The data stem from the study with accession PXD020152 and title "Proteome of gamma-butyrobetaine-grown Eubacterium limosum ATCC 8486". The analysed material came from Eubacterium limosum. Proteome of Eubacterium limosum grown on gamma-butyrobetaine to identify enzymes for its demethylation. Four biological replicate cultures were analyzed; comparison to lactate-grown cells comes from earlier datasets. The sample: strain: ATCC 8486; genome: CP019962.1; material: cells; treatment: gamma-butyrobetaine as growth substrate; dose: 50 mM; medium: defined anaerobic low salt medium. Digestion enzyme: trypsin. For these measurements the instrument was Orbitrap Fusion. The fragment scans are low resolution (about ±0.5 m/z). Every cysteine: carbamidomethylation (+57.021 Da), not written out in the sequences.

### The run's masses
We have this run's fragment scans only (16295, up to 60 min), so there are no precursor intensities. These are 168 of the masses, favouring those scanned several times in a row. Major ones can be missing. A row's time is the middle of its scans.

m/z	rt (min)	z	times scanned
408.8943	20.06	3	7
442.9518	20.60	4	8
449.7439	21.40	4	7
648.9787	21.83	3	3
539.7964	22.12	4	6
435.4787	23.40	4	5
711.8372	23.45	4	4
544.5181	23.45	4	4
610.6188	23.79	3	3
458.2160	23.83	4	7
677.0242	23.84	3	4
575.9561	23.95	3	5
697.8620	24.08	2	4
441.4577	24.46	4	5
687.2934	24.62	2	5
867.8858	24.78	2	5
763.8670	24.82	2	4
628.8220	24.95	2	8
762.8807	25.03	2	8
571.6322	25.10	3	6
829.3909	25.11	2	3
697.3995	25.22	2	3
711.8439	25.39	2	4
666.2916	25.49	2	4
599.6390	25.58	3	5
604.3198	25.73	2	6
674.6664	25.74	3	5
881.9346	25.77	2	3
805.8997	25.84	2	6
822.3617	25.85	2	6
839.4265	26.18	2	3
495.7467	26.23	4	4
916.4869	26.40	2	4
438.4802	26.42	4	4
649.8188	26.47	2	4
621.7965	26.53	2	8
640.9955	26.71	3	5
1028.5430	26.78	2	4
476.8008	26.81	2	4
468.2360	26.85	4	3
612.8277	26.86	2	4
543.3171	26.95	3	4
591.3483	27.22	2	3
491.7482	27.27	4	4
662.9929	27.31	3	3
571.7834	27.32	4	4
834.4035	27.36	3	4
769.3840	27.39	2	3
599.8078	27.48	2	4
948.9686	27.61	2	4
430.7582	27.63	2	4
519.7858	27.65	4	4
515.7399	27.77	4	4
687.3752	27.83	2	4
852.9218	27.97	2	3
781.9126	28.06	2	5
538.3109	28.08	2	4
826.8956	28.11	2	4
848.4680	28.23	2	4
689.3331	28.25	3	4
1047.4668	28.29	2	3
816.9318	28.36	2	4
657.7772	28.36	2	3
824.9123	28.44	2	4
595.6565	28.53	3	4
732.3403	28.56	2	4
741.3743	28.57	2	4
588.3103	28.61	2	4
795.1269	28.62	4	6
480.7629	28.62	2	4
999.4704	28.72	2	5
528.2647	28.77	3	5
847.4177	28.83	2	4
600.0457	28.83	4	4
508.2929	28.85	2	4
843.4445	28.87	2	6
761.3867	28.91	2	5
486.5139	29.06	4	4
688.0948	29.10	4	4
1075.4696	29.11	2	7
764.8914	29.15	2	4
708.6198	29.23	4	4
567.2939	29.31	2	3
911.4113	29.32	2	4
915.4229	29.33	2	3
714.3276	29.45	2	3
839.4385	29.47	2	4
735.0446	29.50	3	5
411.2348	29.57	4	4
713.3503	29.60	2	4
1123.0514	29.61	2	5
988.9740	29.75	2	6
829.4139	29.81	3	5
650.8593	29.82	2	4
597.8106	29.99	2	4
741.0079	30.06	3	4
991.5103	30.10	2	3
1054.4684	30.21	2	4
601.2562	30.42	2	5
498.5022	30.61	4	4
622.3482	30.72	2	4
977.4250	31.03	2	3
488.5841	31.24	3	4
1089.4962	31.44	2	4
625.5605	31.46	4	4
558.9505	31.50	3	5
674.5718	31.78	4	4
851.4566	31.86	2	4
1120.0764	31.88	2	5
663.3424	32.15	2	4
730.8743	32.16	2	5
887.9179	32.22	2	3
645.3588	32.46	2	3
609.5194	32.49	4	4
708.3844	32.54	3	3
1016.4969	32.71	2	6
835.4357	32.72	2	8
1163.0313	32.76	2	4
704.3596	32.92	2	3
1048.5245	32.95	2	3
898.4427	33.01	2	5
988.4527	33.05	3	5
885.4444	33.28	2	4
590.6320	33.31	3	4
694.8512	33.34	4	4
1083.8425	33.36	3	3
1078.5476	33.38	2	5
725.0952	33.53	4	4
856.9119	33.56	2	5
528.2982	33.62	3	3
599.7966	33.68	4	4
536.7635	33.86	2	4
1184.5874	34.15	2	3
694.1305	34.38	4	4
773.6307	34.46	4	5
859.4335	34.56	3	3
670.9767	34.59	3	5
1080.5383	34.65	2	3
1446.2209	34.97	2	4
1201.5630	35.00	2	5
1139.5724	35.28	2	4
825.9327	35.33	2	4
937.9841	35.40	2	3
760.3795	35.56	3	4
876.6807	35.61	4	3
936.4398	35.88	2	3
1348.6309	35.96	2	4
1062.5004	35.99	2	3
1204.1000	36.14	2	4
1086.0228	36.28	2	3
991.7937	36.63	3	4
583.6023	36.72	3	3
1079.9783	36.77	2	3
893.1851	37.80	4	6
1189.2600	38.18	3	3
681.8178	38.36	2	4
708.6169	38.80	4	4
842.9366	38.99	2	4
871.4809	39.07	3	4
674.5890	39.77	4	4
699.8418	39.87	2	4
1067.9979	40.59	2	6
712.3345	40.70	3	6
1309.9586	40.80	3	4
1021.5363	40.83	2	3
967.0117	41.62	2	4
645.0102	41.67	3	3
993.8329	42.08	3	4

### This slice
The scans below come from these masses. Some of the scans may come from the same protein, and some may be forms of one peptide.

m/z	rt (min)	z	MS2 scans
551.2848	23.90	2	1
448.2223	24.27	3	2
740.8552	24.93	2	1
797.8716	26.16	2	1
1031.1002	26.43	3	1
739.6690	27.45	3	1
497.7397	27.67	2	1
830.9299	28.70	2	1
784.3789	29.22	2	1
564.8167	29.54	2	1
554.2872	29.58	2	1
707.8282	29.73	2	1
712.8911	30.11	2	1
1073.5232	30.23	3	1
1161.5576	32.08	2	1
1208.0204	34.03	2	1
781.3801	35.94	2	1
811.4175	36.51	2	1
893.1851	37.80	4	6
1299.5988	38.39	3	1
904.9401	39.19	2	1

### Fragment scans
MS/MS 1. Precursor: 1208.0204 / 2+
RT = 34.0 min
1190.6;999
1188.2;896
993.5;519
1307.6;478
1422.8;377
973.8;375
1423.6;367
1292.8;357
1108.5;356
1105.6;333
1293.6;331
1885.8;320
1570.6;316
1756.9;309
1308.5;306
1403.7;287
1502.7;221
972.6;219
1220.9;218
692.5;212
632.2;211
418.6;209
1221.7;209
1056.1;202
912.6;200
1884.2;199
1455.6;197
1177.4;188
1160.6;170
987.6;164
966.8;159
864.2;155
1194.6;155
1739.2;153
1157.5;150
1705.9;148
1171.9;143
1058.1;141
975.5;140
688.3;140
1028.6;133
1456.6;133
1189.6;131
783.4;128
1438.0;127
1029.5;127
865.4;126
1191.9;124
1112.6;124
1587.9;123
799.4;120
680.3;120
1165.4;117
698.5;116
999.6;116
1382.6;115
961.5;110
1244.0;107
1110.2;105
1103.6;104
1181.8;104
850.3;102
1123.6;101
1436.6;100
What each peak is: y5 = 692.5; y8 +EGD = 993.5; y9 +D = 1108.5; y11 +AL = 1292.8; y12 +Y = 1455.6; y13 +D = 1570.6; y15 +GE = 1756.9; y16 +E = 1885.8; b10 = 1123.6; b11 +A = 1194.6; b12 +L = 1307.6; b13 +D = 1422.8; y8-18 = 975.5; b7-18 = 698.5; b10-18 = 1105.6; b16-18 = 1705.9; a7 = 688.3; y11 isotope = 1293.6; b12 isotope = 1308.5; b13 isotope = 1423.6; y12 isotope = 1456.6
Candidates:
- LGMEVEGEDYALDEGDCIMIR (fairly high, 90%)

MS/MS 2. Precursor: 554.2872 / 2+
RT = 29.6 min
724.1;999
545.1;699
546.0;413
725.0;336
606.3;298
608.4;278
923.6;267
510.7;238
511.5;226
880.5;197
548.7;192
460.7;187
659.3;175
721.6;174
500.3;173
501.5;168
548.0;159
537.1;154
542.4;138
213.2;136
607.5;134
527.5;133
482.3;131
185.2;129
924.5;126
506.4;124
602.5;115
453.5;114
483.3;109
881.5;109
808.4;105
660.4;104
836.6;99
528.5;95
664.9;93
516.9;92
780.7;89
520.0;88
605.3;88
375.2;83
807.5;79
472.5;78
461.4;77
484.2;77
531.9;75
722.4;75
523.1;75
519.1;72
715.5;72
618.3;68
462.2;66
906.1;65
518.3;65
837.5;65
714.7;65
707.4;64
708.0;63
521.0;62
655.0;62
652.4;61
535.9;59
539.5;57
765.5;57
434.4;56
What each peak is: y4 = 461.4; y5 +F = 608.4; y6 +L = 721.6; y7 +D = 836.6; y8 +S = 923.6; b2 +SP = 185.2; b5 +SDL = 500.3; b5-18 = 482.3; prec-18^2+ = 545.1; y6 isotope = 722.4; y7 isotope = 837.5; y8 isotope = 924.5
Candidates:
- SPSDLFNSIK (high, 99%)

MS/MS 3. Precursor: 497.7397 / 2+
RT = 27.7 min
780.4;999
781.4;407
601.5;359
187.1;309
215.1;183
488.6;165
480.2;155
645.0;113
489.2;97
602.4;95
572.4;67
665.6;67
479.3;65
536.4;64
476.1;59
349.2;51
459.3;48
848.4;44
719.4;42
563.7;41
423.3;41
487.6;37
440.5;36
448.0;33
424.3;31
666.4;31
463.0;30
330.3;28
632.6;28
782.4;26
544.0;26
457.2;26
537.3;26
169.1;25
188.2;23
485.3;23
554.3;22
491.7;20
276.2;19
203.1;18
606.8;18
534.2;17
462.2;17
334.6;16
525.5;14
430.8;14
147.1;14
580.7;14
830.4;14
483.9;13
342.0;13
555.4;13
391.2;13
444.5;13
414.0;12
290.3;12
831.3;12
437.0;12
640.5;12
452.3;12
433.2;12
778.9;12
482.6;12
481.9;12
What each peak is: y3 +FEK = 423.3; y4 +I = 536.4; y5 +E = 665.6; y6 +D = 780.4; y7^2+ +V = 440.5; b2 +DV = 215.1; b3 +D = 330.3; b4 +E = 459.3; b5 +I = 572.4; b6 +F = 719.4; b7 +E = 848.4; b5-18 = 554.3; a2 = 187.1; prec-18^2+ = 488.6; y4 isotope = 537.3; y5 isotope = 666.4; y6 isotope = 781.4
Candidates:
- DVDEIFEK (high, 99%)

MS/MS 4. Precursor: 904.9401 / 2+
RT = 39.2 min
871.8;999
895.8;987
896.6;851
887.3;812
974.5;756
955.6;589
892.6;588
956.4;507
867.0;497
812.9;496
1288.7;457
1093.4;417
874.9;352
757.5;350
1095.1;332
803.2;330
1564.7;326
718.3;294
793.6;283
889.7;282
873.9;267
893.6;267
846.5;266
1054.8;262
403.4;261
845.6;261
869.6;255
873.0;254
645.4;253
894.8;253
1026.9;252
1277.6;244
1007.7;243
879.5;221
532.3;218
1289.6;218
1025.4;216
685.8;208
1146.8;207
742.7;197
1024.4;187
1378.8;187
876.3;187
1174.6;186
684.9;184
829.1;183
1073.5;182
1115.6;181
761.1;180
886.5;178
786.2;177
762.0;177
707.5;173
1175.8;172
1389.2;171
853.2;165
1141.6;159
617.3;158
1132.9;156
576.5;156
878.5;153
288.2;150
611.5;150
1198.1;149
What each peak is: y2 +LR = 288.2; y3 +D = 403.4; y4 +E = 532.3; y5 +L = 645.4; y7 +EA = 845.6; y8 +E = 974.5; y9 +V = 1073.5; y10 +T = 1174.6; y11 +N = 1288.7; y13 +EF = 1564.7; b9 = 1093.4; b11 +AL = 1277.6; b5-18 = 617.3; b6-18 = 718.3; a12 = 1378.8; prec-18^2+ = 895.8; y11 isotope = 1289.6
Candidates:
- MIEFNTVEEALEDLR (high, 99%)

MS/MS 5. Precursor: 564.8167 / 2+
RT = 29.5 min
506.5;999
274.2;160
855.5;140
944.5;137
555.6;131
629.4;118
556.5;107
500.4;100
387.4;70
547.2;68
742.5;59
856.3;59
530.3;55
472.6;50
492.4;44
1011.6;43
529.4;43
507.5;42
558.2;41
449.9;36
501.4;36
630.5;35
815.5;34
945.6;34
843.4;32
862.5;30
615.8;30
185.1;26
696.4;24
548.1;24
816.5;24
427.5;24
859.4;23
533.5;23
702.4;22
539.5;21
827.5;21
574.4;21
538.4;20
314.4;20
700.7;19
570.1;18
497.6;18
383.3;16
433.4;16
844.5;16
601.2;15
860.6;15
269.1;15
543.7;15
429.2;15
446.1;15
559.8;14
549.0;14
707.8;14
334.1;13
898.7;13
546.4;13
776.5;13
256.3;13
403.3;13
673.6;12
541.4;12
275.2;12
What each peak is: y2 +RV = 274.2; y3 +I = 387.4; y4 +I = 500.4; y5 +E = 629.4; y7 +DA = 815.5; y8 +E = 944.5; y9^2+ +I = 529.4; b2 +AI = 185.1; b7 = 742.5; b8 +I = 855.5; b9 +R = 1011.6; b9^2+ = 506.5; a8 = 827.5; prec-18^2+ = 555.6; y4 isotope = 501.4; y5 isotope = 630.5; b8 isotope = 856.3; y8 isotope = 945.6
Candidates:
- AIEDAEIIRV (high, 99%)

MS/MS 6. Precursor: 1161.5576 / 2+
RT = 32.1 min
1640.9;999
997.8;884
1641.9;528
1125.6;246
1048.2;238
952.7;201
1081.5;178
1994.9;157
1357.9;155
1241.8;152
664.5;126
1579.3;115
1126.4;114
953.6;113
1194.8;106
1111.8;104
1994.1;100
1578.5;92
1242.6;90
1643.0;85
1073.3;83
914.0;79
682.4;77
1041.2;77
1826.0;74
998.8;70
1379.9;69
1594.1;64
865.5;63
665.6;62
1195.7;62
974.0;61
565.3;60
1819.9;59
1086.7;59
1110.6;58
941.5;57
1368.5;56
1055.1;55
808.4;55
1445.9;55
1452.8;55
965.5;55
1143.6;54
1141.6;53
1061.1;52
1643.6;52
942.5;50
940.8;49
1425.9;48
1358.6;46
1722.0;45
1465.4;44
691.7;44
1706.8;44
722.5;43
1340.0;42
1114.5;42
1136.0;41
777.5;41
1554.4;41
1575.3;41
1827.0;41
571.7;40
What each peak is: y8 = 808.4; y9 +G = 865.5; y10 +S = 952.7; y11 +E = 1081.5; y12 +I = 1194.8; y13 +Y = 1357.9; y15 +PW = 1640.9; y17 +GQ = 1826.0; y19 +PA = 1994.1; y19^2+ = 997.8; y20^2+ +T = 1048.2; b8 = 682.4; b10 +PW = 965.5; b12 +YI = 1241.8; b11-18 = 1110.6; b11-17 = 1111.8; y6 or b8-18 = 664.5; y10 isotope = 953.6; y12 isotope = 1195.7; b12 isotope = 1242.6; y15 isotope = 1641.9; y17 isotope = 1827.0
Candidates:
- AGVTPAGQPWYIESGSGMGDTLK (high, 99%)

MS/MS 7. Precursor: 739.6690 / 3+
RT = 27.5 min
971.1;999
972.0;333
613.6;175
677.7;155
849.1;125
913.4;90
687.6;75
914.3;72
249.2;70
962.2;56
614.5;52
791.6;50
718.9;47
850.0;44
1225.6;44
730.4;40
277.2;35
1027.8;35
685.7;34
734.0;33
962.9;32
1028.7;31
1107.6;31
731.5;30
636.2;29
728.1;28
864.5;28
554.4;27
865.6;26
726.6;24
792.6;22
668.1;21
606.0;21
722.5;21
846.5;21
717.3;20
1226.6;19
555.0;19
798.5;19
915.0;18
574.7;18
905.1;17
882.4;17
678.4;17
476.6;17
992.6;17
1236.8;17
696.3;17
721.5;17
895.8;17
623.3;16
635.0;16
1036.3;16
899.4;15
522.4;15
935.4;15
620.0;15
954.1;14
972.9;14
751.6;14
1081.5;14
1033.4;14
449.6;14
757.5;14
What each peak is: y7 = 913.4; y11 = 1225.6; y11^2+ = 613.6; y12^2+ +K = 677.7; y14^2+ +DI = 791.6; y15^2+ +D = 849.1; y17^2+ +DE = 971.1; b2 +YL = 277.2; b5 +DED = 636.2; b7 +DI = 864.5; b7-18 = 846.5; a2 = 249.2; y11 isotope = 1226.6
Candidates:
- YLDEDDIKPGTGDYEMVEK (high, 99%)

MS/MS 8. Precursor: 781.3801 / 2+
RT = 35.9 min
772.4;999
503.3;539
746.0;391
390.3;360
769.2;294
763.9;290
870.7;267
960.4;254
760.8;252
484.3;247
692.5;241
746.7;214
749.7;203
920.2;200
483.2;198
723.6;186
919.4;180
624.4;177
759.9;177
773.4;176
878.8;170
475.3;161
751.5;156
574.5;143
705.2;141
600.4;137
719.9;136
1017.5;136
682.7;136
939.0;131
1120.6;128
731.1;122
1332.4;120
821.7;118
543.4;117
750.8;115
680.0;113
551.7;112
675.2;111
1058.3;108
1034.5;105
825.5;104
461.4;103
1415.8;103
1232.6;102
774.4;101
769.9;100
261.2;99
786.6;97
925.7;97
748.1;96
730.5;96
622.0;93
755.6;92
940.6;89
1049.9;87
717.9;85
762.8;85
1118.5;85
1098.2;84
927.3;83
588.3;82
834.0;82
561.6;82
What each peak is: y2 +NK = 261.2; y5 +DTF = 624.4; y6 +V = 723.6; y7 +F = 870.7; y8 +F = 1017.5; y9 +T = 1118.5; y10 +N = 1232.6; b6 = 692.5; b12 = 1415.8; y3-18 = 390.3; prec-18^2+ = 772.4
Candidates:
- DTLNTFFVDTFNK (high, 99%)

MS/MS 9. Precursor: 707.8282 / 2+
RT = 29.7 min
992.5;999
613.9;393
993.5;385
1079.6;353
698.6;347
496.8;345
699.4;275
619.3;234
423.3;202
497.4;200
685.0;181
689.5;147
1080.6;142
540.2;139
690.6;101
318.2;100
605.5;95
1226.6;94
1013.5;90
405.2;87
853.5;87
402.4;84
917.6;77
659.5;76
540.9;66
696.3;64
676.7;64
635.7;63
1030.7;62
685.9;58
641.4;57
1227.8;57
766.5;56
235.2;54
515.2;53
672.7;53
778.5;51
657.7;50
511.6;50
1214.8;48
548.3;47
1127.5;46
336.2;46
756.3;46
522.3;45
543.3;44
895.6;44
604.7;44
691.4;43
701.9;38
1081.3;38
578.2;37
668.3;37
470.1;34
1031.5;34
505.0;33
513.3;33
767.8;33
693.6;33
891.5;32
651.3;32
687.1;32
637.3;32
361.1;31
What each peak is: y4 = 522.3; y5 +D = 637.3; y6 +E = 766.5; y7 +E = 895.6; y8 +P = 992.5; y8^2+ = 496.8; y9 +S = 1079.6; y9^2+ = 540.2; y10 +F = 1226.6; y10^2+ = 613.9; b3 +TSF = 336.2; b4 +S = 423.3; b7 +PEE = 778.5; b10 +DSF = 1127.5; y5-18 = 619.3; b3-18 = 318.2; b4-18 = 405.2; prec-18^2+ = 698.6; y8 isotope = 993.5; y9 isotope = 1080.6; y10 isotope = 1227.8
Candidates:
- TSFSPEEDSFLR (high, 99%)

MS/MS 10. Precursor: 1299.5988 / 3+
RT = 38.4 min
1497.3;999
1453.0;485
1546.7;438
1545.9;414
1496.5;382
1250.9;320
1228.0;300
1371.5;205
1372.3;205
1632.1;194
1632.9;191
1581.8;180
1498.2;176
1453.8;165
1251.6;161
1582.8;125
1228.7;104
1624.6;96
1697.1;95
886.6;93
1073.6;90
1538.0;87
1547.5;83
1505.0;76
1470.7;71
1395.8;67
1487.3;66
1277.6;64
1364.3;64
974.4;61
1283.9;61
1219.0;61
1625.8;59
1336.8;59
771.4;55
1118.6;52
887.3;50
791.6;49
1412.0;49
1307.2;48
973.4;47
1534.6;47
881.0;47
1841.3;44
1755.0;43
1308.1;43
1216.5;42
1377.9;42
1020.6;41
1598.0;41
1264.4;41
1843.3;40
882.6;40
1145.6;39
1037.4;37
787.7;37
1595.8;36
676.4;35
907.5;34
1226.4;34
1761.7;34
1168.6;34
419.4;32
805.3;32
What each peak is: y5 = 676.4; y6 +D = 791.6; y15^2+ = 881.0; y20^2+ = 1145.6; y22^2+ +PL = 1250.9; y23^2+ +I = 1307.2; y24^2+ +Q = 1371.5; y25^2+ +Y = 1453.0; y26^2+ +S = 1496.5; y27^2+ +V = 1545.9; y29^2+ +TA = 1632.1; y32^3+ +CEE = 1228.0; b7 = 805.3; b12 = 1395.8; b20^2+ = 1118.6; b31^2+ = 1755.0; b8-18 = 886.6; b9-18 = 973.4
Candidates:
- TICEETAVSYQIPLLMVADTSHDLEGDDDCEVIR picked at isotope +2 (fairly high, 85%)

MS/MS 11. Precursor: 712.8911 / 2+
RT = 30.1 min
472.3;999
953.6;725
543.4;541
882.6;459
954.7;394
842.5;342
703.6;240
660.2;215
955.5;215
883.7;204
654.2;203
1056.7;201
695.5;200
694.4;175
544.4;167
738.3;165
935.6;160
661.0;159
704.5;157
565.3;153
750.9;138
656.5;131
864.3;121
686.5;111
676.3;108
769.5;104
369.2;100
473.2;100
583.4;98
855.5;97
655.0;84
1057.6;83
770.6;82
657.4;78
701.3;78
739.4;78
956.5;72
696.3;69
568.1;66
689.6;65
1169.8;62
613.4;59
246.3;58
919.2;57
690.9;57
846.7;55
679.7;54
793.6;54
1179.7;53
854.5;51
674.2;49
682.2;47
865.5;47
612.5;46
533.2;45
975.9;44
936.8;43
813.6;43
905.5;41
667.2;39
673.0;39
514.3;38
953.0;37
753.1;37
What each peak is: y2 +AR = 246.3; y4 +PE = 472.3; y5 +A = 543.4; y6 +I = 656.5; y8 +EG = 842.5; y9 +L = 955.5; y10 +T = 1056.7; y11 +L = 1169.8; b4 = 369.2; b6 +TL = 583.4; b8 +EG = 769.5; b9 +I = 882.6; b10 +A = 953.6; b12 +PE = 1179.7; y7-18 = 695.5; b6-18 = 565.3; b7-18 = 694.4; b10-18 = 935.6; y4 isotope = 473.2; y5 isotope = 544.4; y7-18 isotope = 696.3; b9 isotope = 883.7; b10-18 isotope = 936.8; b10 isotope = 954.7; y9 isotope = 956.5; y10 isotope = 1057.6
Candidates:
- SPALTLEGIAPEAR (high, 99%)

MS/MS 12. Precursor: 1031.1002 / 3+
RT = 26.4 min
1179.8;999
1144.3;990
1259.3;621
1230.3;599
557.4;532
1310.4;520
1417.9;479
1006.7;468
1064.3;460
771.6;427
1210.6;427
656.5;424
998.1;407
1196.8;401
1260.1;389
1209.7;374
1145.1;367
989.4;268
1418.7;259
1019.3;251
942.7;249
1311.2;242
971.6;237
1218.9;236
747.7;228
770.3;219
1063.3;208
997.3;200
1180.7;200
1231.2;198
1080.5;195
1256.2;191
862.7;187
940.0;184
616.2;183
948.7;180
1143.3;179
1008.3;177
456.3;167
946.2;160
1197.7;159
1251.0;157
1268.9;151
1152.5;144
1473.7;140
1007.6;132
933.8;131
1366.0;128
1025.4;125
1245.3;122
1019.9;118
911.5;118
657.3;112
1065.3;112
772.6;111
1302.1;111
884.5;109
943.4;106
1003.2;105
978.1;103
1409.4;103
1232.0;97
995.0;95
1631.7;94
What each peak is: y5 = 557.4; y6 +V = 656.5; y7 +D = 771.6; y8 +I = 884.5; y9 +S = 971.6; y11 +PQ = 1196.8; y13^2+ +HC = 747.7; y15^2+ +TE = 862.7; y16^2+ +C = 942.7; y17^2+ +Q = 1006.7; y18^2+ +D = 1064.3; y19^2+ +C = 1144.3; y20^2+ +A = 1179.8; y21^2+ +T = 1230.3; y22^2+ +C = 1310.4; y24^2+ +SQ = 1417.9; b9 = 1080.5; b15^2+ = 948.7; b20^2+ = 1218.9; b4-17 = 456.3; b5-17 = 616.2; b20-18^2+ = 1209.7; b21-18^2+ = 1259.3; prec-18^3+ = 1025.4; y6 isotope = 657.3; y7 isotope = 772.6; y11 isotope = 1197.7
Candidates:
- QESQCTACDQCTEHCPQSIDVPEALK (high, 99%)

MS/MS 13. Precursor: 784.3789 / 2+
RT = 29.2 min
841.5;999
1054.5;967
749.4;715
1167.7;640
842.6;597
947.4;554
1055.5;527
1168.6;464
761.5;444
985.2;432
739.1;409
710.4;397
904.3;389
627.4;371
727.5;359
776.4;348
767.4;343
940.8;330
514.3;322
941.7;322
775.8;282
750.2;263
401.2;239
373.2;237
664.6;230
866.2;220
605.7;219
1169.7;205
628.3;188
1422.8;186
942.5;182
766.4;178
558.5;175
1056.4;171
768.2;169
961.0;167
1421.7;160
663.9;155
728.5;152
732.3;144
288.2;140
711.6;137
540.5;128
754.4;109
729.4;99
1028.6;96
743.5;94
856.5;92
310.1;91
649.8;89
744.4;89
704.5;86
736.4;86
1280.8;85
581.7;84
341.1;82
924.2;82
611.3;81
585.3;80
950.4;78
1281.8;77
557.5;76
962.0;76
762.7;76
What each peak is: y4 = 540.5; y5 +S = 627.4; y7 +DV = 841.5; y9 +NV = 1054.5; y10 +I = 1167.7; y11 +I = 1280.8; b3 +DGD = 288.2; b4 +I = 401.2; b5 +I = 514.3; b7 +NV = 727.5; b10 +DVS = 1028.6; b13 +TEY = 1421.7; b6-17 = 611.3; a4 = 373.2; prec-18^2+ = 775.8; y5 isotope = 628.3; b7 isotope = 728.5; y9 isotope = 1055.5; y10 isotope = 1168.6; y11 isotope = 1281.8
Candidates:
- DGDIINVDVSTEYK (high, 99%)

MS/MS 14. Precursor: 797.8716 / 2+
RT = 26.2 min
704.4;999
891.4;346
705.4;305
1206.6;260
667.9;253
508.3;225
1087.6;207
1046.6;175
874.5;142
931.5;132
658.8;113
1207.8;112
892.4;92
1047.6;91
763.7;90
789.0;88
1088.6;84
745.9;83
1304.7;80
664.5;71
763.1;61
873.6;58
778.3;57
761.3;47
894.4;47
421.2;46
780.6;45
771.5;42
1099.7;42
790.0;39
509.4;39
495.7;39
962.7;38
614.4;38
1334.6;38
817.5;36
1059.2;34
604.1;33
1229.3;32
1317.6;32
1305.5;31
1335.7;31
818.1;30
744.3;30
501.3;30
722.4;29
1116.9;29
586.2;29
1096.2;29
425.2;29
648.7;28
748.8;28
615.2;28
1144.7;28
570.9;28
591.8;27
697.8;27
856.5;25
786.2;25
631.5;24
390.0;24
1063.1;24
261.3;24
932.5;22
What each peak is: y5 = 508.3; y7 +PV = 704.4; y8 +L = 817.5; y9 +G = 874.5; y10 +G = 931.5; y11 +N(deam) = 1046.6; y12 +C = 1206.6; y13 +Q = 1334.6; y13^2+ = 667.9; b2 +FI = 261.3; b7 = 778.3; b8 +L = 891.4; b10 +PV = 1087.6; b11 +G = 1144.7; b12 +C = 1304.7; y9-18 = 856.5; y13-17 = 1317.6; y13-18^2+ = 658.8; b7-17 = 761.3; b8-18 = 873.6; prec-18^2+ = 789.0; y5 isotope = 509.4; y7 isotope = 705.4; b8 isotope = 892.4; y10 isotope = 932.5; y11 isotope = 1047.6; b10 isotope = 1088.6; y12 isotope = 1207.8; b12 isotope = 1305.5; y13 isotope = 1335.7
Candidates:
- FIQCN(deam)GGLPVGCSGK (high, 99%)

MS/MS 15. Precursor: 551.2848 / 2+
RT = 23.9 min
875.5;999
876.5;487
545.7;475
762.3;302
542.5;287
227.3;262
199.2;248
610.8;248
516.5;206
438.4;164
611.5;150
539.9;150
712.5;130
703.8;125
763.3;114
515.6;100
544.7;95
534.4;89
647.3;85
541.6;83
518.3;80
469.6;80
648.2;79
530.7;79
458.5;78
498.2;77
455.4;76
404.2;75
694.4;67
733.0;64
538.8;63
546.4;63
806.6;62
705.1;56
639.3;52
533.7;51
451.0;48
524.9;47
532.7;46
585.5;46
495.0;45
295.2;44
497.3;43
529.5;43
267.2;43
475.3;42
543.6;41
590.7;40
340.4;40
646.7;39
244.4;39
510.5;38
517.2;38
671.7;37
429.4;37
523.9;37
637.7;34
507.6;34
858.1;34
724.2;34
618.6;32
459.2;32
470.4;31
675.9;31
What each peak is: y2 +PK = 244.4; y3 +C = 404.2; y4 +A = 475.3; y6 +GD = 647.3; y7 +D = 762.3; y8 +I = 875.5; b2 +II = 227.3; b3 +I = 340.4; b4 +D = 455.4; a2 = 199.2; prec-18^2+ = 542.5; y7 isotope = 763.3; y8 isotope = 876.5
Candidates:
- IIIDGDACPK (high, 99%)

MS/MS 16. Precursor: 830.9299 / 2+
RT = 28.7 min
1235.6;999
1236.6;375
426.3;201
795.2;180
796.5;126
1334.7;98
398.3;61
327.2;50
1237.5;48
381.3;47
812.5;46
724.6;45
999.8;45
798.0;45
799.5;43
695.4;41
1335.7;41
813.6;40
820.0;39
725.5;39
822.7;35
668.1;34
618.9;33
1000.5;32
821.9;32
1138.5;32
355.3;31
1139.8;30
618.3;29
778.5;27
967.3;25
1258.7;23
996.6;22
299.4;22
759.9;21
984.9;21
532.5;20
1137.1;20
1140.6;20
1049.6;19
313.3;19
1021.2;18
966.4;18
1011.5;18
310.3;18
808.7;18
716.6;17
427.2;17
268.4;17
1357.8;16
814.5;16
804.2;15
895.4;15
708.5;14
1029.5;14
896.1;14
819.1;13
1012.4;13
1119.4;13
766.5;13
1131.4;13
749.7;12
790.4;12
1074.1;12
What each peak is: y5 = 695.4; y9 = 1138.5; y10 +P = 1235.6; y10^2+ = 618.3; y11 +V = 1334.7; y11^2+ = 668.1; y12^2+ +L = 724.6; y13^2+ +A = 759.9; y14^2+ +A = 795.2; b4 = 327.2; b5 +V = 426.3; b12 = 1258.7; a4 = 299.4; a5 = 398.3; prec-18^2+ = 821.9; b5 isotope = 427.2; y10 isotope = 1236.6; y11 isotope = 1335.7
Candidates:
- AAALVPNETVYEVER (high, 98%)

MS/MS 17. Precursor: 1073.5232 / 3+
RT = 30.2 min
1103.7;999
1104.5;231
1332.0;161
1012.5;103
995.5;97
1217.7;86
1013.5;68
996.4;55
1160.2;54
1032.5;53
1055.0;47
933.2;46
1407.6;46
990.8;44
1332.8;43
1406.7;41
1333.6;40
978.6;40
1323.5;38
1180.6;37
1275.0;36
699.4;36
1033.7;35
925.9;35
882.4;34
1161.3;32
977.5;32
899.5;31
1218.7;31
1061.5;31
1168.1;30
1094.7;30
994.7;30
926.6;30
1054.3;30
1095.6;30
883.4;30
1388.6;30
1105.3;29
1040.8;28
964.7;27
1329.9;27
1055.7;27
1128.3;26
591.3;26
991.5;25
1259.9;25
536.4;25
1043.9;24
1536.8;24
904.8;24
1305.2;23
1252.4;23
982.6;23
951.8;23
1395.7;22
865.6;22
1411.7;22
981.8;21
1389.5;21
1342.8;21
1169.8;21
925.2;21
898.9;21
What each peak is: y9 = 978.6; y11 +SD = 1180.6; y18^2+ = 933.2; y21^2+ +PEN(deam) = 1103.7; y22^2+ +I = 1160.2; y23^2+ +D = 1217.7; y25^2+ +NN = 1332.0; b8 = 899.5; b9 +I = 1012.5; b9-17 = 995.5; b9-17 isotope = 996.4; b9 isotope = 1013.5
Candidates:
- AEELINNDIPEN(deam)GNITVTVSDSKPEGFDAK picked at isotope +1 (medium, 70%)
- AEELINNDIPENGN(deam)ITVTVSDSKPEGFDAK picked at isotope +1 (very low, 15%)

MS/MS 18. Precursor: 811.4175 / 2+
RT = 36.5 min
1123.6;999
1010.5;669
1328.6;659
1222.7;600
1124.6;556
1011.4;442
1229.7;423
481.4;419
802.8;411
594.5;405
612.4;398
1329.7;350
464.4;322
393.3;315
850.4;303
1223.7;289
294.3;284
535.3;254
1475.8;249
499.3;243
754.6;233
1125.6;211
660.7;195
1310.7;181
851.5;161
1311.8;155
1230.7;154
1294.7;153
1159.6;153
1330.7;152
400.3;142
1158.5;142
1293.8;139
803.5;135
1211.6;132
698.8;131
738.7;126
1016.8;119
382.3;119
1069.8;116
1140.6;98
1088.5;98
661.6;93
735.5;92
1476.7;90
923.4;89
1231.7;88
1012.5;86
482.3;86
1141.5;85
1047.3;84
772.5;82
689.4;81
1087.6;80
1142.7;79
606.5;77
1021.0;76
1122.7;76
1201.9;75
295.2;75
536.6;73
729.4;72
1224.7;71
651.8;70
What each peak is: y2 +FK = 294.3; y3 +V = 393.3; y4 +A = 464.4; y5 +A = 535.3; y6 +A = 606.5; y7 +E = 735.5; y8 +D = 850.4; y9 +C = 1010.5; y10 +L = 1123.6; y11 +V = 1222.7; y12 +A = 1293.8; b5 = 400.3; b6 +V = 499.3; b7 +L = 612.4; b8 +C = 772.5; b11 +DEA = 1087.6; b12 +A = 1158.5; b13 +A = 1229.7; b14 +V = 1328.6; b15 +F = 1475.8; b5-18 = 382.3; b6-18 = 481.4; b12-18 = 1140.6; b13-18 = 1211.6; b14-18 = 1310.7; y14^2+ or b8-18 = 754.6; prec-18^2+ = 802.8; b6-18 isotope = 482.3; y8 isotope = 851.5; y9 isotope = 1011.4; y10 isotope = 1124.6; b12-18 isotope = 1141.5; y11 isotope = 1223.7; b13 isotope = 1230.7; b14-18 isotope = 1311.8; b14 isotope = 1329.7; b15 isotope = 1476.7
Candidates:
- GGTLAVLCDEAAAVFK (high, 99%)

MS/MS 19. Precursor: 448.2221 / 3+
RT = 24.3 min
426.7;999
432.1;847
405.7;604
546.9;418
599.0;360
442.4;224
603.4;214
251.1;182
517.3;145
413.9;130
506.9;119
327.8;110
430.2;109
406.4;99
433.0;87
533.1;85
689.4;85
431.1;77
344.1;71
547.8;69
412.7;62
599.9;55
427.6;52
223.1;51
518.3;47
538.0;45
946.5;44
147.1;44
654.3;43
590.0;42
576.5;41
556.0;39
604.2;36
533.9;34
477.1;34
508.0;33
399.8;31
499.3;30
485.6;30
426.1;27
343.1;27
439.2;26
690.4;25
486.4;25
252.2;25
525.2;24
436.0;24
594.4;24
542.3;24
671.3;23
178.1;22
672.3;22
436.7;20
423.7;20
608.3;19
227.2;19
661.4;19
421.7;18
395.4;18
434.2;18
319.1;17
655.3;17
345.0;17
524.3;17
What each peak is: y1 +K = 147.1; y5 = 517.3; y6 +H = 654.3; y6^2+ = 327.8; y10^2+ = 546.9; y11^2+ +L = 603.4; b2 +HL = 251.1; b5 +GFS = 542.3; b6 +F = 689.4; b7^2+ +H = 413.9; b11^2+ = 599.0; y5-18 = 499.3; b6-18 = 671.3; a2 = 223.1; y6 isotope = 655.3; b6 isotope = 690.4
Candidates:
- HLGFSFHGSPEK (high, 99%)

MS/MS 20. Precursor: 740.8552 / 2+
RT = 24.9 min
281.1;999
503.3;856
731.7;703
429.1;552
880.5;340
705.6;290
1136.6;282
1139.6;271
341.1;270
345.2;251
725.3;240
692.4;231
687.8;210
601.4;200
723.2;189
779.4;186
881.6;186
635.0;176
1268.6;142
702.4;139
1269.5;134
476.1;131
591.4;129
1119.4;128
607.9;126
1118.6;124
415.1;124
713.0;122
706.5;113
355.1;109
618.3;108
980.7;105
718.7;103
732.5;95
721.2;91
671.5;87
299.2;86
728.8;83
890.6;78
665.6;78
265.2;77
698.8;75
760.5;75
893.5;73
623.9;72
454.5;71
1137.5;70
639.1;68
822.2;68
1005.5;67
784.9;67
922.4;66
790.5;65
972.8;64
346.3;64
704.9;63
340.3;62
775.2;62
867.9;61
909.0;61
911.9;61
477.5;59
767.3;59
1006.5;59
What each peak is: y3 +PTK = 345.2; y5 +DM = 591.4; y6 +T = 692.4; y7 +S = 779.4; y8 +T = 880.5; y10 +CV = 1139.6; y11 +E = 1268.6; y11^2+ = 635.0; b5 = 601.4; b6 +T = 702.4; b8 +ST = 890.6; b9 +D = 1005.5; b10 +M = 1136.6; b10-18 = 1118.6; prec-18^2+ = 731.7; y8 isotope = 881.6; b10 isotope = 1137.5; y11 isotope = 1269.5
Candidates:
- LVECVTSTDMPTK (high, 99%)

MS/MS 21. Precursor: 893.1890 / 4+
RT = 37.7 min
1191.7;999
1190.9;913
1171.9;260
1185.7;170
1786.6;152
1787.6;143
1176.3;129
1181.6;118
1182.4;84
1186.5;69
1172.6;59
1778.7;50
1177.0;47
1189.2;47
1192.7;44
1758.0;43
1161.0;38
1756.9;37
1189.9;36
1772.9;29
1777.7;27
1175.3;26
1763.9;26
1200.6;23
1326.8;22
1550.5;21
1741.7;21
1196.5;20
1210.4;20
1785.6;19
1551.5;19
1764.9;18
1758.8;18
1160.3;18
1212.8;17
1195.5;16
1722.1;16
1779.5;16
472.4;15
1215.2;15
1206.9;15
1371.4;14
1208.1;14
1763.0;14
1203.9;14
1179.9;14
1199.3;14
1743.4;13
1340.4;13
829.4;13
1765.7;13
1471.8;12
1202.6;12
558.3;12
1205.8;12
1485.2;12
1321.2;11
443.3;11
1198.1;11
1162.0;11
What each peak is: no ion series assigned
Candidates: no peptide assigned

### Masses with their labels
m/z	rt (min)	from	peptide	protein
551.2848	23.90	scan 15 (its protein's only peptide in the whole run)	IIIDGDACPK	UPF0178 protein B2M23_02400 (A0AAC9W1W0) (rests on one peptide)
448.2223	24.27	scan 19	HLGFSFHGSPEK	Fe-S oxidoreductase (A0AAC9QUK7)
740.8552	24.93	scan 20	LVECVTSTDMPTK	ribBA
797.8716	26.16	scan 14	FIQCN(deam)GGLPVGCSGK	thiI
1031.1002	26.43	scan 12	QESQCTACDQCTEHCPQSIDVPEALK	Fe-S oxidoreductase (A0AAC9QUK7)
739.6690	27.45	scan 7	YLDEDDIKPGTGDYEMVEK	Uncharacterized protein (A0AAC9QXN9)
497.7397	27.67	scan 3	DVDEIFEK	Fe-S oxidoreductase (A0AAC9QUK7)
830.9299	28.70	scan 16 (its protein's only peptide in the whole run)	AAALVPNETVYEVER	mutS2 (rests on one peptide)
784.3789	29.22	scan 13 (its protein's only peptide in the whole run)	DGDIINVDVSTEYK	map (rests on one peptide)
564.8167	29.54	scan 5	AIEDAEIIRV	thiI
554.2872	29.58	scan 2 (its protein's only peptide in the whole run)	SPSDLFNSIK	Nif11 domain-containing protein (A0AAC9QWZ7) (rests on one peptide)
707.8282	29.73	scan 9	TSFSPEEDSFLR	Uncharacterized protein (A0AAC9QXN9)
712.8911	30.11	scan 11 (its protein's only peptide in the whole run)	SPALTLEGIAPEAR	Phosphatidylethanolamine-binding protein (A0AAC9QRS5) (rests on one peptide)
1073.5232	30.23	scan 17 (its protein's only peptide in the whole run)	AEELINNDIPEN(deam)GNITVTVSDSKPEGFDAK picked at isotope +1 (uncertain)	Prepilin-type cleavage/methylation domain-containing protein (A0AAC9W1X0) (rests on one peptide)
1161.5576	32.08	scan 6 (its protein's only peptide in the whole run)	AGVTPAGQPWYIESGSGMGDTLK	PBP superfamily domain protein (A0A6N3CW30) (rests on one peptide)
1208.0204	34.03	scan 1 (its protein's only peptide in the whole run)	LGMEVEGEDYALDEGDCIMIR	HTH cro/C1-type domain-containing protein (A0AAC9QS15) (rests on one peptide)
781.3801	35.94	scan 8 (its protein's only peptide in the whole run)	DTLNTFFVDTFNK	HTH-type transcriptional regulator SarZ (A0A1H0LP78) (rests on one peptide)
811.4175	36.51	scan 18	GGTLAVLCDEAAAVFK	Fe-S oxidoreductase (A0AAC9QUK7)
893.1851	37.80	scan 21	not assigned	-
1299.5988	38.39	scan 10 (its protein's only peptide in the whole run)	TICEETAVSYQIPLLMVADTSHDLEGDDDCEVIR picked at isotope +2	UPF0178 protein B2M23_02400 (A0AAC9W1W0) (rests on one peptide)
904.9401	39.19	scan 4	MIEFNTVEEALEDLR	ribBA

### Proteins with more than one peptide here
- Scans 3, 12, 18 and 19: 4 peptides of Fe-S oxidoreductase (B2M23_10615, A0AAC9QUK7). These scans cover residues 96-103, 149-160, 209-224 and 341-366 of its 376 residues.
- Scans 4 and 20: 2 peptides of Riboflavin biosynthesis protein RibBA (ribBA, A0ABT5UN70). These scans cover residues 1-15 and 205-217 of its 399 residues.
- Scans 5 and 14: 2 peptides of Probable tRNA sulfurtransferase (thiI, A0AAC9QXX2). These scans cover residues 161-175 and 376-385 of its 385 residues.
- Scans 7 and 9: 2 peptides of Uncharacterized protein (B2M23_19710, A0AAC9QXN9). These scans cover residues 41-52 and 81-99 of its 153 residues.
- Scans 10 and 15: 2 peptides of UPF0178 protein B2M23_02400 (B2M23_02400, A0AAC9W1W0). These scans cover residues 3-12 and 16-49 of its 151 residues.